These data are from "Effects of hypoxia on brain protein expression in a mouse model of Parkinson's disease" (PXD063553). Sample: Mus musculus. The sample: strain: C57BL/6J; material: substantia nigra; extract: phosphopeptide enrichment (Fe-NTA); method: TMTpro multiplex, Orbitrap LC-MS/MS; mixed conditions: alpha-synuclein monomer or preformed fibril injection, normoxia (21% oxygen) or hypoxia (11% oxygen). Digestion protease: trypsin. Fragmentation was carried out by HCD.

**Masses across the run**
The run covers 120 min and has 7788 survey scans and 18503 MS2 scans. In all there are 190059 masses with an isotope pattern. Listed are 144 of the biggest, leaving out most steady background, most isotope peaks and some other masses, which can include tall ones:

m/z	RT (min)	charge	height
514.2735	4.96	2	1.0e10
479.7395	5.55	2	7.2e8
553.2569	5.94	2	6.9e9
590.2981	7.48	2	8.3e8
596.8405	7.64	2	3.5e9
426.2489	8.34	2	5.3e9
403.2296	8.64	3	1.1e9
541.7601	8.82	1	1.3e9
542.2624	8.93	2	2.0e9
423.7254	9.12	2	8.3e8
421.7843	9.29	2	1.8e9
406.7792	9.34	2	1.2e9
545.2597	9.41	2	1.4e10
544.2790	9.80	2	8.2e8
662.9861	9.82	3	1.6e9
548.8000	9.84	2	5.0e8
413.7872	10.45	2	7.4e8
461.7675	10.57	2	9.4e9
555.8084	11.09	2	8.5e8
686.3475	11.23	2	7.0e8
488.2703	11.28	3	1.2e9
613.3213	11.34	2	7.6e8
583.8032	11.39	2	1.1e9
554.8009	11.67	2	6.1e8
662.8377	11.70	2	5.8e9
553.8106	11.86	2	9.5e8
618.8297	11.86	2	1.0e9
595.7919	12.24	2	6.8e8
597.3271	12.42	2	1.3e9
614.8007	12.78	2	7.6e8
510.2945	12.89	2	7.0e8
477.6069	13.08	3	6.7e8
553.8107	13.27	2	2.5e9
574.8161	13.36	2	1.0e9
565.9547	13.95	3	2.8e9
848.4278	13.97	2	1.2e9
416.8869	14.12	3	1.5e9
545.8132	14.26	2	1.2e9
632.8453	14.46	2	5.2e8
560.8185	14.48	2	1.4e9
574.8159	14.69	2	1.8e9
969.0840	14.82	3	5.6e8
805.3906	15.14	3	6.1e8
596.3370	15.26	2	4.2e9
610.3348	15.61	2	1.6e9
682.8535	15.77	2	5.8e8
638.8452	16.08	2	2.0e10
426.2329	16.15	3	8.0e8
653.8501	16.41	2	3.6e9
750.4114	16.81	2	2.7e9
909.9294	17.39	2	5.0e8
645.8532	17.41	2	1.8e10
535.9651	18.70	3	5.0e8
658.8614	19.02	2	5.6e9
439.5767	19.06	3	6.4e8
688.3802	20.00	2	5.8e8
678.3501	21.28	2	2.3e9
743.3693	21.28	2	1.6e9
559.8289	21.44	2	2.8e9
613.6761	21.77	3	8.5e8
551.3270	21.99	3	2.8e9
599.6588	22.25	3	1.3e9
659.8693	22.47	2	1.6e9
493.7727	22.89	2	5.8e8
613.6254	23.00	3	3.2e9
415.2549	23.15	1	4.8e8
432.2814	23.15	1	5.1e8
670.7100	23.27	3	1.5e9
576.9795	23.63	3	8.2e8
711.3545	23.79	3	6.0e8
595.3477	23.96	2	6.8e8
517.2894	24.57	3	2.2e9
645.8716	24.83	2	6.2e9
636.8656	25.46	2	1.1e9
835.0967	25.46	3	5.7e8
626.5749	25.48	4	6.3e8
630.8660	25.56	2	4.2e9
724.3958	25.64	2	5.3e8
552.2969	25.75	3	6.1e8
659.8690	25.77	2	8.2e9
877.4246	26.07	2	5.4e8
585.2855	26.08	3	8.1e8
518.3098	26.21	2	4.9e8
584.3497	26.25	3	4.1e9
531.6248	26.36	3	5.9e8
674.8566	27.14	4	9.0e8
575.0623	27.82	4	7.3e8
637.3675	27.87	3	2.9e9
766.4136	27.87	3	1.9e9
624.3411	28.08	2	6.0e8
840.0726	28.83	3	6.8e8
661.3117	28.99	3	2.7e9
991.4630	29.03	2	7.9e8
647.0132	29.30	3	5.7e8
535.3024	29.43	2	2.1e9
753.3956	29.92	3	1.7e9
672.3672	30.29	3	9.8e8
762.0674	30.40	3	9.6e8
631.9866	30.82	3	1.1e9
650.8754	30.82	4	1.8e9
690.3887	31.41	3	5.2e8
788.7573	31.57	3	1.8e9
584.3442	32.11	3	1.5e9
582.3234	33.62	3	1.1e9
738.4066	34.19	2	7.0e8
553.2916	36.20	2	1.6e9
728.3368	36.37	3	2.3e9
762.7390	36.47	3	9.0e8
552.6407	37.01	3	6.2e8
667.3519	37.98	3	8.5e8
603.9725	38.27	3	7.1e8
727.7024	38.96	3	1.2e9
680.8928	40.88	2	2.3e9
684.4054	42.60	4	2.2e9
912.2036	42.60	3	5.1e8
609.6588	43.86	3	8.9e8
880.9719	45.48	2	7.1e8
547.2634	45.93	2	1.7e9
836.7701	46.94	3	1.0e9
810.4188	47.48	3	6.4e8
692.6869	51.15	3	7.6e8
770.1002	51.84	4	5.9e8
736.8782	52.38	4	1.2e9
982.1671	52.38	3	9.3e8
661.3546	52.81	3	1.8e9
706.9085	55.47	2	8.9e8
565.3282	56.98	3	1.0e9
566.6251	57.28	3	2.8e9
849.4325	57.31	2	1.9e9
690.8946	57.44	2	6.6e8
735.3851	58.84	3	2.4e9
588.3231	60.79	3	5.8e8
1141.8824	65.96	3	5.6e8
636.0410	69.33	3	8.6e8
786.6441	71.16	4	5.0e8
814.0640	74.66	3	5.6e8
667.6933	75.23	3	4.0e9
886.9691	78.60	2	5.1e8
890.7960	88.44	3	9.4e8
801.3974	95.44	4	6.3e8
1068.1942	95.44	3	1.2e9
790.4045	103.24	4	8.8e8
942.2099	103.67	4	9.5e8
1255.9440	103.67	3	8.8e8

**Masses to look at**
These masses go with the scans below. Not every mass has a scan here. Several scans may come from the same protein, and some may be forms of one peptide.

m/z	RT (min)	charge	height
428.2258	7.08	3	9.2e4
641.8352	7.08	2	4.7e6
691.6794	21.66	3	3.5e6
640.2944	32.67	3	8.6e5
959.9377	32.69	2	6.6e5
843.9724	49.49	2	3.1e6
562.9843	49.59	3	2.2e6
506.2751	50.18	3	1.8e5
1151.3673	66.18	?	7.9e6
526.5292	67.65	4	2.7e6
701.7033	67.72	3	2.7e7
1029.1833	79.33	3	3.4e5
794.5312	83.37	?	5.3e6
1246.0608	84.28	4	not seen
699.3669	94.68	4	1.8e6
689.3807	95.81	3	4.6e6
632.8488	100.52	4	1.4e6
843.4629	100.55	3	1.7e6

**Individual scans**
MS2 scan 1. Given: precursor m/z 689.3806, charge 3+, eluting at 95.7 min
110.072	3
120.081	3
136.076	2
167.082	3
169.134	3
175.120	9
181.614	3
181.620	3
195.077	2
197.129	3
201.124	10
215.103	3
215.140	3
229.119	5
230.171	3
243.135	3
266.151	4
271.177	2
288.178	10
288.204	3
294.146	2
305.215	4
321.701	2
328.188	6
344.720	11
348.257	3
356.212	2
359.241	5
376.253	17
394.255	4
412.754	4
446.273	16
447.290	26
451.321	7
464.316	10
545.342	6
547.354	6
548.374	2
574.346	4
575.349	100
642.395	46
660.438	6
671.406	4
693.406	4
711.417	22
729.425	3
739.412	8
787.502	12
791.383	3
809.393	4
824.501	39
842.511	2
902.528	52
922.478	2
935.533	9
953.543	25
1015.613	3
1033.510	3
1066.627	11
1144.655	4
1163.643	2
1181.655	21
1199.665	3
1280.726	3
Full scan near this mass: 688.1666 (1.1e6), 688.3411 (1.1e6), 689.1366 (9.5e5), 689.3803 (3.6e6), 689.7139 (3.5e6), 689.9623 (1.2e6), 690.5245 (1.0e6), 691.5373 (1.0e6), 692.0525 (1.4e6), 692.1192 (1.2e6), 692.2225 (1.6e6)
Shortlist:
- [TMTpro]-AAQLVDIELS[Phospho]PVSALR (0.99)
Protein: Isoform 2 of F-BAR and double SH3 domains protein 2 (Fchsd2, Q3USJ8-2)
Labelled peaks: 169.134 is internal-PV-CO, 175.120 is y1, 197.129 is internal-PV, 201.124 is internal-DI-CO, 215.103 is internal-VD, 215.140 is internal-IE-CO, 229.119 is internal-DI, 243.135 is internal-IE, 271.177 is y2-NH3, 288.204 is y2, 305.215 is tag ion, 321.701 is y6++, 328.188 is internal-LVD, 348.257 is a1, 356.212 is y7-H3PO4++, 359.241 is y3, 376.253 is b1, 412.754 is y8-H3PO4++, 446.273 is y4, 447.290 is b2, 545.342 is y5, 547.354 is a3, 575.349 is b3, 642.395 is y6, 671.406 is b4-NH3, 711.417 is y7-H3PO4, 787.502 is b5, 791.383 is y7-H2O, 809.393 is y7, 824.501 is y8-H3PO4, 902.528 is b6, 922.478 is y8, 953.543 is y9-H3PO4, 1015.613 is b7, 1033.510 is y9-H2O, 1066.627 is y10-H3PO4, 1144.655 is b8, 1181.655 is y11-H3PO4, 1280.726 is y12-H3PO4

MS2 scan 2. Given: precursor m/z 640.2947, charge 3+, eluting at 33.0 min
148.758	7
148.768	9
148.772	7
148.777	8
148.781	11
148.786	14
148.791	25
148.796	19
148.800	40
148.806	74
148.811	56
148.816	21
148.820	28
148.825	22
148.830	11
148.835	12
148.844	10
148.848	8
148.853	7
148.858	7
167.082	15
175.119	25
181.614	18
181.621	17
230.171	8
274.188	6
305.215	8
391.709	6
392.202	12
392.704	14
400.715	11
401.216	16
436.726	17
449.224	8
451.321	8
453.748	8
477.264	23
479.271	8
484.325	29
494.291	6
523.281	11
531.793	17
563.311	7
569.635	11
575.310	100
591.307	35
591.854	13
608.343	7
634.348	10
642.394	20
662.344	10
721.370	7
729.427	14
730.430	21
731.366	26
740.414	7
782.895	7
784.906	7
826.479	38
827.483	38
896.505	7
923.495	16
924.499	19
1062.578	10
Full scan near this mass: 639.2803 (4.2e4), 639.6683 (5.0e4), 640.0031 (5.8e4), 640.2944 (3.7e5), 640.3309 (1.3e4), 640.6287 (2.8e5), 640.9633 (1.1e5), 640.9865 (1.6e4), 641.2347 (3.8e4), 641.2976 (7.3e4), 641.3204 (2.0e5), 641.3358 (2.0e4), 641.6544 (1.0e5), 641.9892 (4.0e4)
Shortlist:
- [TMTpro]-GDNAS[Phospho]PS[Phospho]PSGTPLVR (0.99)
Protein: Superkiller complex protein 2 (Skic2, Q6NZR5)
Labelled peaks: 175.119 is y1, 274.188 is y2, 305.215 is tag ion, 477.264 is b2, 484.325 is y4, 563.311 is a3, 591.307 is b3, 634.348 is a4, 642.394 is y6, 662.344 is b4, 729.427 is y7, 731.366 is b5-H3PO4, 826.479 is y8, 827.483 is y8 M+1

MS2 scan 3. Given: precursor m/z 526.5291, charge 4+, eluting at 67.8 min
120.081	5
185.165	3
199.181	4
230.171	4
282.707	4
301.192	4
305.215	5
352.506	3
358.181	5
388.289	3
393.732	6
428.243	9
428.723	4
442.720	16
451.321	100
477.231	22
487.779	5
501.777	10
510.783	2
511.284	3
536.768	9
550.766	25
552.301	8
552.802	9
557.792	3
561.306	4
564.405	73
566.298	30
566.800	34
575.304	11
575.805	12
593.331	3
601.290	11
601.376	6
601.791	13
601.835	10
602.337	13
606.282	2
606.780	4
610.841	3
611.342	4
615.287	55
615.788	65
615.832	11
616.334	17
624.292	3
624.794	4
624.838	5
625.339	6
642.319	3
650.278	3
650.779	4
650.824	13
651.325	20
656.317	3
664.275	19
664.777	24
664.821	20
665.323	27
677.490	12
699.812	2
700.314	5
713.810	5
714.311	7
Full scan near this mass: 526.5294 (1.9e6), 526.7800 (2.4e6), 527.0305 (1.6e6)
Shortlist:
- [TMTpro]-RAS[Phospho]GQS[Phospho]FEVILK[TMTpro] (0.99)
Protein: Stathmin-3 (Stmn3, O70166)
Labelled peaks: 120.081 is Imm-F, 282.707 is y2++, 301.192 is b3-H3PO4++, 305.215 is tag ion, 393.732 is b5-H3PO4++, 442.720 is b5++, 451.321 is y1, 477.231 is b6-H3PO4++, 550.766 is b7-H3PO4++, 564.405 is y2, 601.376 is b3-H3PO4, 615.287 is b8-H3PO4++, 615.788 is b8-H3PO4++ M+1, 664.275 is b8++, 664.777 is b8++ M+1, 664.821 is b9-H3PO4++, 665.323 is b9-H3PO4++ M+1, 677.490 is y3, 713.810 is b9++, 714.311 is b9++ M+1

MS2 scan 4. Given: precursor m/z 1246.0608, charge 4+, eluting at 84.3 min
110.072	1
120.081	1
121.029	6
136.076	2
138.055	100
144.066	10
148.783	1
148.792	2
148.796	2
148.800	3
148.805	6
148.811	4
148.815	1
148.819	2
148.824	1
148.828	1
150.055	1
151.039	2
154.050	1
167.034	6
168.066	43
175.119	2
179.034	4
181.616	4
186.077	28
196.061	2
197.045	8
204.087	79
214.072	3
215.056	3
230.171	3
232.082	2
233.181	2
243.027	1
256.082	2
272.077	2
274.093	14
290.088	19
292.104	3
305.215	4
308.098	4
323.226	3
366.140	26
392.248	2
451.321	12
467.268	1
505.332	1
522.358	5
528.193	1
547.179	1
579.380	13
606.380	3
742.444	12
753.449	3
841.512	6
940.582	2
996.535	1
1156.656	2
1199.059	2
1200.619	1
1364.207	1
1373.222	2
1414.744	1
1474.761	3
Shortlist: unassigned

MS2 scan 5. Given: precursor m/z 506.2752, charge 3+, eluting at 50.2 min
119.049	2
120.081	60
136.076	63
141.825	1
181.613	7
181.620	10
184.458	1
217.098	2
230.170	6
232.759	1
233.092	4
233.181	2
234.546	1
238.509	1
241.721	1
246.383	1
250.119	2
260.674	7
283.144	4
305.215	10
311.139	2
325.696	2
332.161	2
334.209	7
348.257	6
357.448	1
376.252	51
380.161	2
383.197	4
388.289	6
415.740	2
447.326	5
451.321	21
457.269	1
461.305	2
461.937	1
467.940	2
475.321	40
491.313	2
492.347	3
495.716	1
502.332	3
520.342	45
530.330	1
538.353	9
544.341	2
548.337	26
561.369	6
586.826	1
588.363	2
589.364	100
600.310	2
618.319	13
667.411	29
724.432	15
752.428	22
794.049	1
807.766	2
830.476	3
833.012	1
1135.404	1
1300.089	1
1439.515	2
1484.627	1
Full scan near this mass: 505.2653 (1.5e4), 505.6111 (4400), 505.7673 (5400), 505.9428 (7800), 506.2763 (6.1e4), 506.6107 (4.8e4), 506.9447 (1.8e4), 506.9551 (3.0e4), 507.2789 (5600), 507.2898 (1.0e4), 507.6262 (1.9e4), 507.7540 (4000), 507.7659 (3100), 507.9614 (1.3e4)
Shortlist:
- [TMTpro]-AVNYFS[Phospho]K[TMTpro] (0.99)
Protein: Clathrin heavy chain 1 (Cltc, Q68FD5)
Labelled peaks: 120.081 is Imm-F, 136.076 is Imm-Y, 260.674 is y2-H3PO4++, 283.144 is internal-YF-CO, 305.215 is tag ion, 311.139 is internal-YF, 334.209 is y3-H3PO4++, 348.257 is a1, 376.252 is b1, 383.197 is y3++, 415.740 is y4-H3PO4++, 447.326 is a2, 451.321 is y1, 475.321 is b2, 520.342 is y2-H3PO4, 561.369 is a3, 589.364 is b3, 600.310 is y2-H2O, 618.319 is y2, 667.411 is y3-H3PO4, 724.432 is a4, 752.428 is b4, 830.476 is y4-H3PO4

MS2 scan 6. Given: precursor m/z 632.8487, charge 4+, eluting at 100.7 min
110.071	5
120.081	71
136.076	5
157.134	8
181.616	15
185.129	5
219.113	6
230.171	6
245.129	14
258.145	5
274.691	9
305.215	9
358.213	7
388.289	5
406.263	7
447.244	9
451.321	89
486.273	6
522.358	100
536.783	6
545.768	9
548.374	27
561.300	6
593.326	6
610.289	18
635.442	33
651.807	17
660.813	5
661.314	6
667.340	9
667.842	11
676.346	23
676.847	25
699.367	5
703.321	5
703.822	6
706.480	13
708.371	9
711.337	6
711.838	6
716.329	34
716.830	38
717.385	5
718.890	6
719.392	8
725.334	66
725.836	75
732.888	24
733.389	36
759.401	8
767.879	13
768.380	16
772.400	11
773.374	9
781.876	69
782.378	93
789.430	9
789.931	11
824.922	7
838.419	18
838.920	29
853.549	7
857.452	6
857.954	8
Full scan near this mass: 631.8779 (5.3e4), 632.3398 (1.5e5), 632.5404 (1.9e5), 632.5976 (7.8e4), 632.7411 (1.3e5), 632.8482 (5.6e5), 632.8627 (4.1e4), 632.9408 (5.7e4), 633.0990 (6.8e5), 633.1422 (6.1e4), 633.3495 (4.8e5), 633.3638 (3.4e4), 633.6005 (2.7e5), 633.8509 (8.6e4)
Shortlist:
- [TMTpro]-ARES[Phospho]YVETELIFALAK[TMTpro] (0.99)
Protein: Clathrin heavy chain 1 (Cltc, Q68FD5)
Labelled peaks: 120.081 is Imm-F, 136.076 is Imm-Y, 157.134 is internal-AL-CO, 185.129 is internal-AL, 219.113 is internal-FA, 305.215 is tag ion, 447.244 is b5-H3PO4++, 451.321 is y1, 522.358 is y2, 545.768 is b6++, 561.300 is b7-H3PO4++, 610.289 is b7++, 635.442 is y3, 651.807 is b8-H2O++, 660.813 is b8++, 661.314 is b8++ M+1, 676.346 is b9-H3PO4++, 676.847 is b9-H3PO4++ M+1, 706.480 is y4, 716.329 is b9-H2O++, 716.830 is b9-H2O++ M+1, 725.334 is b9++, 725.836 is b9++ M+1, 732.888 is b10-H3PO4++, 733.389 is b10-H3PO4++ M+1, 781.876 is b10++, 782.378 is b10++ M+1, 789.430 is b11-H3PO4++, 789.931 is b11-H3PO4++ M+1, 838.419 is b11++, 838.920 is b11++ M+1, 853.549 is y5

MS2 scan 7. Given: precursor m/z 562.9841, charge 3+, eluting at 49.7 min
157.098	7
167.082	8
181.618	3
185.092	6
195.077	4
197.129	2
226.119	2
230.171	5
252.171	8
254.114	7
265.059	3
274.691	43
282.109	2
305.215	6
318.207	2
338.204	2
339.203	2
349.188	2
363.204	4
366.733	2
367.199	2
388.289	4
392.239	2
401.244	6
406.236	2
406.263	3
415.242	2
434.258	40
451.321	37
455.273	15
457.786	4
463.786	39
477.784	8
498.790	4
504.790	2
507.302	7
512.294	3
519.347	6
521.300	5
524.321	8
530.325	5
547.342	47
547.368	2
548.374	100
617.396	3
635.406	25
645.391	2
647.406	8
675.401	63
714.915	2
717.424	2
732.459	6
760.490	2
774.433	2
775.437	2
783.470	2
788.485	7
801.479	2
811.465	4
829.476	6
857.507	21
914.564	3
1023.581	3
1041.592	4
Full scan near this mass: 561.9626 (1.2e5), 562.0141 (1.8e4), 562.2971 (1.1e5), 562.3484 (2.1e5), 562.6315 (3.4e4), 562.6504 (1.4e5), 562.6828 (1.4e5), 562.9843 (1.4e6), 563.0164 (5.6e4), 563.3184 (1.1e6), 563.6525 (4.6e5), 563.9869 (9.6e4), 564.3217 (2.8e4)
Shortlist:
- [TMTpro]-EIQIS[Phospho]PSPK[TMTpro] (0.99)
Protein: Isoform 2 of F-BAR and double SH3 domains protein 2 (Fchsd2, Q3USJ8-2) (or a close relative)
Labelled peaks: 157.098 is internal-PS-CO, 167.082 is internal-PS-H2O, 185.092 is internal-PS, 265.059 is internal-S[Phospho]P, 274.691 is y2++, 305.215 is tag ion, 318.207 is y3++, 366.733 is y4++, 401.244 is y5-H3PO4++, 406.263 is a1, 434.258 is b1, 451.321 is y1, 457.786 is y6-H3PO4++, 519.347 is a2, 530.325 is precursor-H3PO4+++, 547.342 is b2, 548.374 is y2, 617.396 is y3-H2O, 635.406 is y3, 647.406 is a3, 675.401 is b3, 732.459 is y4, 760.490 is a4, 788.485 is b4, 801.479 is y5-H3PO4, 857.507 is b5-H3PO4, 914.564 is y6-H3PO4, 1041.592 is b7-H3PO4

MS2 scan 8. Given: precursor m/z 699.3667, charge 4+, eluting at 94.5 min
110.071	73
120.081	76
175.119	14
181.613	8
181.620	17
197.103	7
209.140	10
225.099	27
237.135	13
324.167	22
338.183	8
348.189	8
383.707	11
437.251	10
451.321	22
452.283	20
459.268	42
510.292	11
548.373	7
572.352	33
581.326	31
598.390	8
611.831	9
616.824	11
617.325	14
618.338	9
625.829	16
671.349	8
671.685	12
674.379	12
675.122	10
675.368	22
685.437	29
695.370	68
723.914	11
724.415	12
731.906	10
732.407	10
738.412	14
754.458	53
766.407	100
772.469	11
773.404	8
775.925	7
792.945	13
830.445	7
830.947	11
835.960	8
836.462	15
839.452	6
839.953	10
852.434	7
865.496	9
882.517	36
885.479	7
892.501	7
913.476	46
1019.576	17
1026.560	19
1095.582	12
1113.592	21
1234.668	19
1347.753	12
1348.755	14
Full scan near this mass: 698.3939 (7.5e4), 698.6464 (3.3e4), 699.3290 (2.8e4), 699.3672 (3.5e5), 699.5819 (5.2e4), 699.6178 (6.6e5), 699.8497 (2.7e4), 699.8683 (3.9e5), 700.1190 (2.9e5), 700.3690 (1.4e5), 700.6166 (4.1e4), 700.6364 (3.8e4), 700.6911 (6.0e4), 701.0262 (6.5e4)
Shortlist:
- [TMTpro]-FENAFLSHVISQHQS[Phospho]LLGNIR (0.99)
Protein: ATP synthase F(1) complex subunit alpha, mitochondrial (Atp5f1a, Q03265)
Labelled peaks: 110.071 is Imm-H, 120.081 is Imm-F, 175.119 is y1, 197.103 is internal-SH-CO, 209.140 is internal-HV-CO, 225.099 is internal-SH, 237.135 is internal-HV, 324.167 is internal-SHV, 338.183 is internal-LSH, 437.251 is internal-LSHV, 452.283 is b1, 459.268 is y4, 510.292 is y9-H3PO4++, 572.352 is y5, 581.326 is b2, 616.824 is b8-H2O++, 617.325 is b8-H2O++ M+1, 625.829 is b8++, 674.379 is y12-H3PO4++, 675.368 is b9++, 685.437 is y6, 695.370 is b3, 723.914 is y13-H3PO4++, 724.415 is y13-H3PO4++ M+1, 731.906 is b10++, 732.407 is b10++ M+1, 738.412 is a4, 754.458 is y7-H3PO4, 766.407 is b4, 830.445 is b12-H2O++, 830.947 is b12-H2O++ M+1, 835.960 is y15-H3PO4++, 836.462 is y15-H3PO4++ M+1, 839.452 is b12++, 839.953 is b12++ M+1, 852.434 is y7, 882.517 is y8-H3PO4, 885.479 is a5, 892.501 is y16-H3PO4++, 913.476 is b5, 1019.576 is y9-H3PO4, 1026.560 is b6, 1095.582 is b7-H2O, 1113.592 is b7, 1234.668 is y11-H3PO4, 1347.753 is y12-H3PO4, 1348.755 is y12-H3PO4 M+1

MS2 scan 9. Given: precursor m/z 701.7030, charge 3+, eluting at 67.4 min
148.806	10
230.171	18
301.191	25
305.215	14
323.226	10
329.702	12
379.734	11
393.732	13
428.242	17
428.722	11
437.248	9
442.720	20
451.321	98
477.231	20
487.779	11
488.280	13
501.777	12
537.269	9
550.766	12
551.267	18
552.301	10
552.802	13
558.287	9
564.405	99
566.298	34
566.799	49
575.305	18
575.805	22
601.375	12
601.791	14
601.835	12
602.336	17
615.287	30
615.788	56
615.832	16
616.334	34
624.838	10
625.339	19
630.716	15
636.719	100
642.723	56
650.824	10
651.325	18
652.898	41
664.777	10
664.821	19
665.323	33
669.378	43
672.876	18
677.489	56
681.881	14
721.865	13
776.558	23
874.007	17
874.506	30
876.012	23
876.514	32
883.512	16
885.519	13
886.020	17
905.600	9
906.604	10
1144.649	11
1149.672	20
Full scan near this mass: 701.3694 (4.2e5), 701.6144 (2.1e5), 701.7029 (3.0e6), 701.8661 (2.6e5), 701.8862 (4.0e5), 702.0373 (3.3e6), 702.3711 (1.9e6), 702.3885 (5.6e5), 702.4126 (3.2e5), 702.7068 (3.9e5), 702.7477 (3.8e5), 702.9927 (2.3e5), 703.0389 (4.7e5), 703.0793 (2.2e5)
Same neutral mass as scan 3, in a different charge state and at about the same time. Shared peaks include that scan's b5++, y1, y2 and y3.
Shortlist:
- [TMTpro]-RAS[Phospho]GQS[Phospho]FEVILK[TMTpro] (0.99)
Protein: Stathmin-3 (Stmn3, O70166)
Labelled peaks: 301.191 is b3-H3PO4++, 305.215 is tag ion, 329.702 is b4-H3PO4++, 393.732 is b5-H3PO4++, 442.720 is b5++, 451.321 is y1, 477.231 is b6-H3PO4++, 550.766 is b7-H3PO4++, 564.405 is y2, 601.375 is b3-H3PO4, 615.287 is b8-H3PO4++, 664.821 is b9-H3PO4++, 677.489 is y3, 776.558 is y4, 905.600 is y5, 906.604 is y5 M+1

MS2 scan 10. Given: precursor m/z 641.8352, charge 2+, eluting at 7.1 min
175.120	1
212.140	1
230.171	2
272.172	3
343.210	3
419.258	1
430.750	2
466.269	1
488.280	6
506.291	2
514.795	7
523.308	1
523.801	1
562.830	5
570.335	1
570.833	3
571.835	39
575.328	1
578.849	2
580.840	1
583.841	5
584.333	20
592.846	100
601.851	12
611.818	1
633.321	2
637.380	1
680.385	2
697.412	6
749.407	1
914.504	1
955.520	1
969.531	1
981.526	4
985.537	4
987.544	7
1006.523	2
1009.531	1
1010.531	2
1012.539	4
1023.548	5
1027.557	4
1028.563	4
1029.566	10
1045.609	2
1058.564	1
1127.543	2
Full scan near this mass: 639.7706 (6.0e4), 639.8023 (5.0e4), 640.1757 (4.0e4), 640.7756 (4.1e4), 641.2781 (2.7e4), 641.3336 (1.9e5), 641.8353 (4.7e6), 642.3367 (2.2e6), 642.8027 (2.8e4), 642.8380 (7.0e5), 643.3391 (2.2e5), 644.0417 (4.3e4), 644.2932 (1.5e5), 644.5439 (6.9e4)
Shortlist:
- [TMTpro]-GGS[Phospho]PTRAPR (0.99)
Protein: Myelin-associated oligodendrocyte basic protein (Mobp, Q9D2P8)
Labelled peaks: 175.120 is y1, 272.172 is y2, 343.210 is y3, 419.258 is b2, 488.280 is b3-H3PO4, 592.846 is precursor-H3PO4++, 633.321 is precursor-NH3++, 680.385 is y6-NH3, 697.412 is y6

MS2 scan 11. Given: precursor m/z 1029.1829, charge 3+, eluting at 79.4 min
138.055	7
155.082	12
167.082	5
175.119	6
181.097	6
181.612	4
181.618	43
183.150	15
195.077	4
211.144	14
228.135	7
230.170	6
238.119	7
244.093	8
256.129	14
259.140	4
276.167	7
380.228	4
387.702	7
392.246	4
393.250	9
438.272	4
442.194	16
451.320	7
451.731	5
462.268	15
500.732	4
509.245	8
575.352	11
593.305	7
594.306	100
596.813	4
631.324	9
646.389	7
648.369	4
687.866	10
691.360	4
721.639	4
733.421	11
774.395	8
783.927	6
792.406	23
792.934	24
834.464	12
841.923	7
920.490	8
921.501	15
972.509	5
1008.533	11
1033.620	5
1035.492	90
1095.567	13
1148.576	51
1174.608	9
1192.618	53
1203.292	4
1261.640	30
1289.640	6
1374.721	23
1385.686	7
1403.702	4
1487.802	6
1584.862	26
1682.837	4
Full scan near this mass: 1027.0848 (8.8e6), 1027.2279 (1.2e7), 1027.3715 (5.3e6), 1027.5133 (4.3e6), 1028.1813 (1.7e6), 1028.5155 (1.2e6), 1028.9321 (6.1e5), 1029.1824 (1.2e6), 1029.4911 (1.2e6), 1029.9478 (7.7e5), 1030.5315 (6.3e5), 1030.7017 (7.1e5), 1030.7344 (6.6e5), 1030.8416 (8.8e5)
Shortlist:
- [TMTpro]-SSDPTQDLPGTPLLS[Phospho]PSSSTSALSVTR (0.99)
Protein: Protein TANC1 (Tanc1, Q0VGY8)
Labelled peaks: 155.082 is internal-PG, 175.119 is y1, 183.150 is internal-LP-CO, 211.144 is internal-LP, 238.119 is internal-PGT-H2O, 244.093 is internal-QD, 256.129 is internal-PGT, 259.140 is y2-NH3, 276.167 is y2, 392.246 is b1, 442.194 is internal-DPTQ, 462.268 is y4, 575.352 is y5, 594.306 is b3, 596.813 is y12++, 631.324 is y13-H3PO4++, 646.389 is y6, 687.866 is y14-H3PO4++, 691.360 is b4, 733.421 is y7, 774.395 is b5-H2O, 792.406 is b5, 792.934 is y16-H3PO4++, 834.464 is y8, 841.923 is y16++, 920.490 is y19-H3PO4++, 921.501 is y9, 1008.533 is y10, 1035.492 is b7, 1095.567 is y11, 1148.576 is b8, 1174.608 is y12-H2O, 1192.618 is y12, 1261.640 is y13-H3PO4, 1374.721 is y14-H3PO4, 1385.686 is b11-H2O, 1403.702 is b11, 1487.802 is y15-H3PO4, 1584.862 is y16-H3PO4, 1682.837 is y16

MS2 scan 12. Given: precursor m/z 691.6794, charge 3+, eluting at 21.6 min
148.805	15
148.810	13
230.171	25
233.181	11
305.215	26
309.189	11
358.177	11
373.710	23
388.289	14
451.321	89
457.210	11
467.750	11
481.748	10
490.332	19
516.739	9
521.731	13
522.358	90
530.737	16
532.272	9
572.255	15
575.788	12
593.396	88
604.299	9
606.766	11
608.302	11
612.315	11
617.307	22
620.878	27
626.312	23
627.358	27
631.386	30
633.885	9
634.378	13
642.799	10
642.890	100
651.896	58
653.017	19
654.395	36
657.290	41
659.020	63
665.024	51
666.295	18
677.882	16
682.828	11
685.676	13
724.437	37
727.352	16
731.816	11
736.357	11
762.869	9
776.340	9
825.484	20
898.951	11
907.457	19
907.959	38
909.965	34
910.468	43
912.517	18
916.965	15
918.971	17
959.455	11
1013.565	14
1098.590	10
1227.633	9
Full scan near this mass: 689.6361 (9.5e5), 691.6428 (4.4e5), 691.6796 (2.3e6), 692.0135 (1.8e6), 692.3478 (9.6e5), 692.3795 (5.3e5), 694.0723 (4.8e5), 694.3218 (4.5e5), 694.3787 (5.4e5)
Shortlist:
- [TMTpro]-S[Phospho]RSESETSTMAAK[TMTpro] (0.55)
- [TMTpro]-SRS[Phospho]ESETSTMAAK[TMTpro] (0.40)
Too few site-determining ions to place the modification firmly.
Protein: Protein ARK2N (Ark2n, Q8BH50)
Labelled peaks (best match): 305.215 is tag ion, 309.189 is b3-H3PO4++, 358.177 is b3++, 373.710 is b4-H3PO4++, 451.321 is y1, 457.210 is b5-H2O++, 481.748 is b6-H3PO4++, 521.731 is b6-H2O++, 522.358 is y2, 530.737 is b6++, 532.272 is b7-H3PO4++, 572.255 is b7-H2O++, 575.788 is b8-H3PO4++, 593.396 is y3, 626.312 is b9-H3PO4++, 659.020 is precursor-H3PO4+++, 666.295 is b9-H2O++, 685.676 is precursor-H2O+++, 724.437 is y4, 727.352 is b11-H3PO4++, 731.816 is b10-H2O++, 762.869 is b12-H3PO4++, 776.340 is b11++, 825.484 is y5, 912.517 is y6, 1013.565 is y7

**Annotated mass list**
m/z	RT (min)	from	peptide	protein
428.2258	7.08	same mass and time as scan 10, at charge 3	[TMTpro]-GGS[Phospho]PTRAPR	Mobp
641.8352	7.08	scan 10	[TMTpro]-GGS[Phospho]PTRAPR	Mobp
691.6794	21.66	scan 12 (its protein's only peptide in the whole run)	[TMTpro]-S[Phospho]RSESETSTMAAK[TMTpro] (site uncertain)	Ark2n (rests on one peptide)
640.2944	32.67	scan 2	[TMTpro]-GDNAS[Phospho]PS[Phospho]PSGTPLVR	Skic2
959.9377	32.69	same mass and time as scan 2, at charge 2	[TMTpro]-GDNAS[Phospho]PS[Phospho]PSGTPLVR	Skic2
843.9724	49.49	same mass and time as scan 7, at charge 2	[TMTpro]-EIQIS[Phospho]PSPK[TMTpro]	Fchsd2 (or a close relative)
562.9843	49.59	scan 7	[TMTpro]-EIQIS[Phospho]PSPK[TMTpro]	Fchsd2 (or a close relative)
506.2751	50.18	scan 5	[TMTpro]-AVNYFS[Phospho]K[TMTpro]	Cltc
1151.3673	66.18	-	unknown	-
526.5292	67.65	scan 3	[TMTpro]-RAS[Phospho]GQS[Phospho]FEVILK[TMTpro]	Stmn3
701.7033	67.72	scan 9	[TMTpro]-RAS[Phospho]GQS[Phospho]FEVILK[TMTpro]	Stmn3
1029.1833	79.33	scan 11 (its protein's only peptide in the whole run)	[TMTpro]-SSDPTQDLPGTPLLS[Phospho]PSSSTSALSVTR	Tanc1 (rests on one peptide)
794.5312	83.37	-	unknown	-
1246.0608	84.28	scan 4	unknown	-
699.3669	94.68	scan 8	[TMTpro]-FENAFLSHVISQHQS[Phospho]LLGNIR	Atp5f1a
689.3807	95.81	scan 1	[TMTpro]-AAQLVDIELS[Phospho]PVSALR	Fchsd2
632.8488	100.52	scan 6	[TMTpro]-ARES[Phospho]YVETELIFALAK[TMTpro]	Cltc
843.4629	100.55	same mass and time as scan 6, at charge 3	[TMTpro]-ARES[Phospho]YVETELIFALAK[TMTpro]	Cltc

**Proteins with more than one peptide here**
- Scans 1 and 7: 2 peptides of Isoform 2 of F-BAR and double SH3 domains protein 2 (Fchsd2, Q3USJ8-2). These scans cover residues 312-327 and 664-672 of its 764 residues. 1 of the peptides could also come from a close relative.
- Scans 5 and 6: 2 peptides of Clathrin heavy chain 1 (Cltc, Q68FD5). These scans cover residues 1164-1179 and 1435-1441 of its 1675 residues.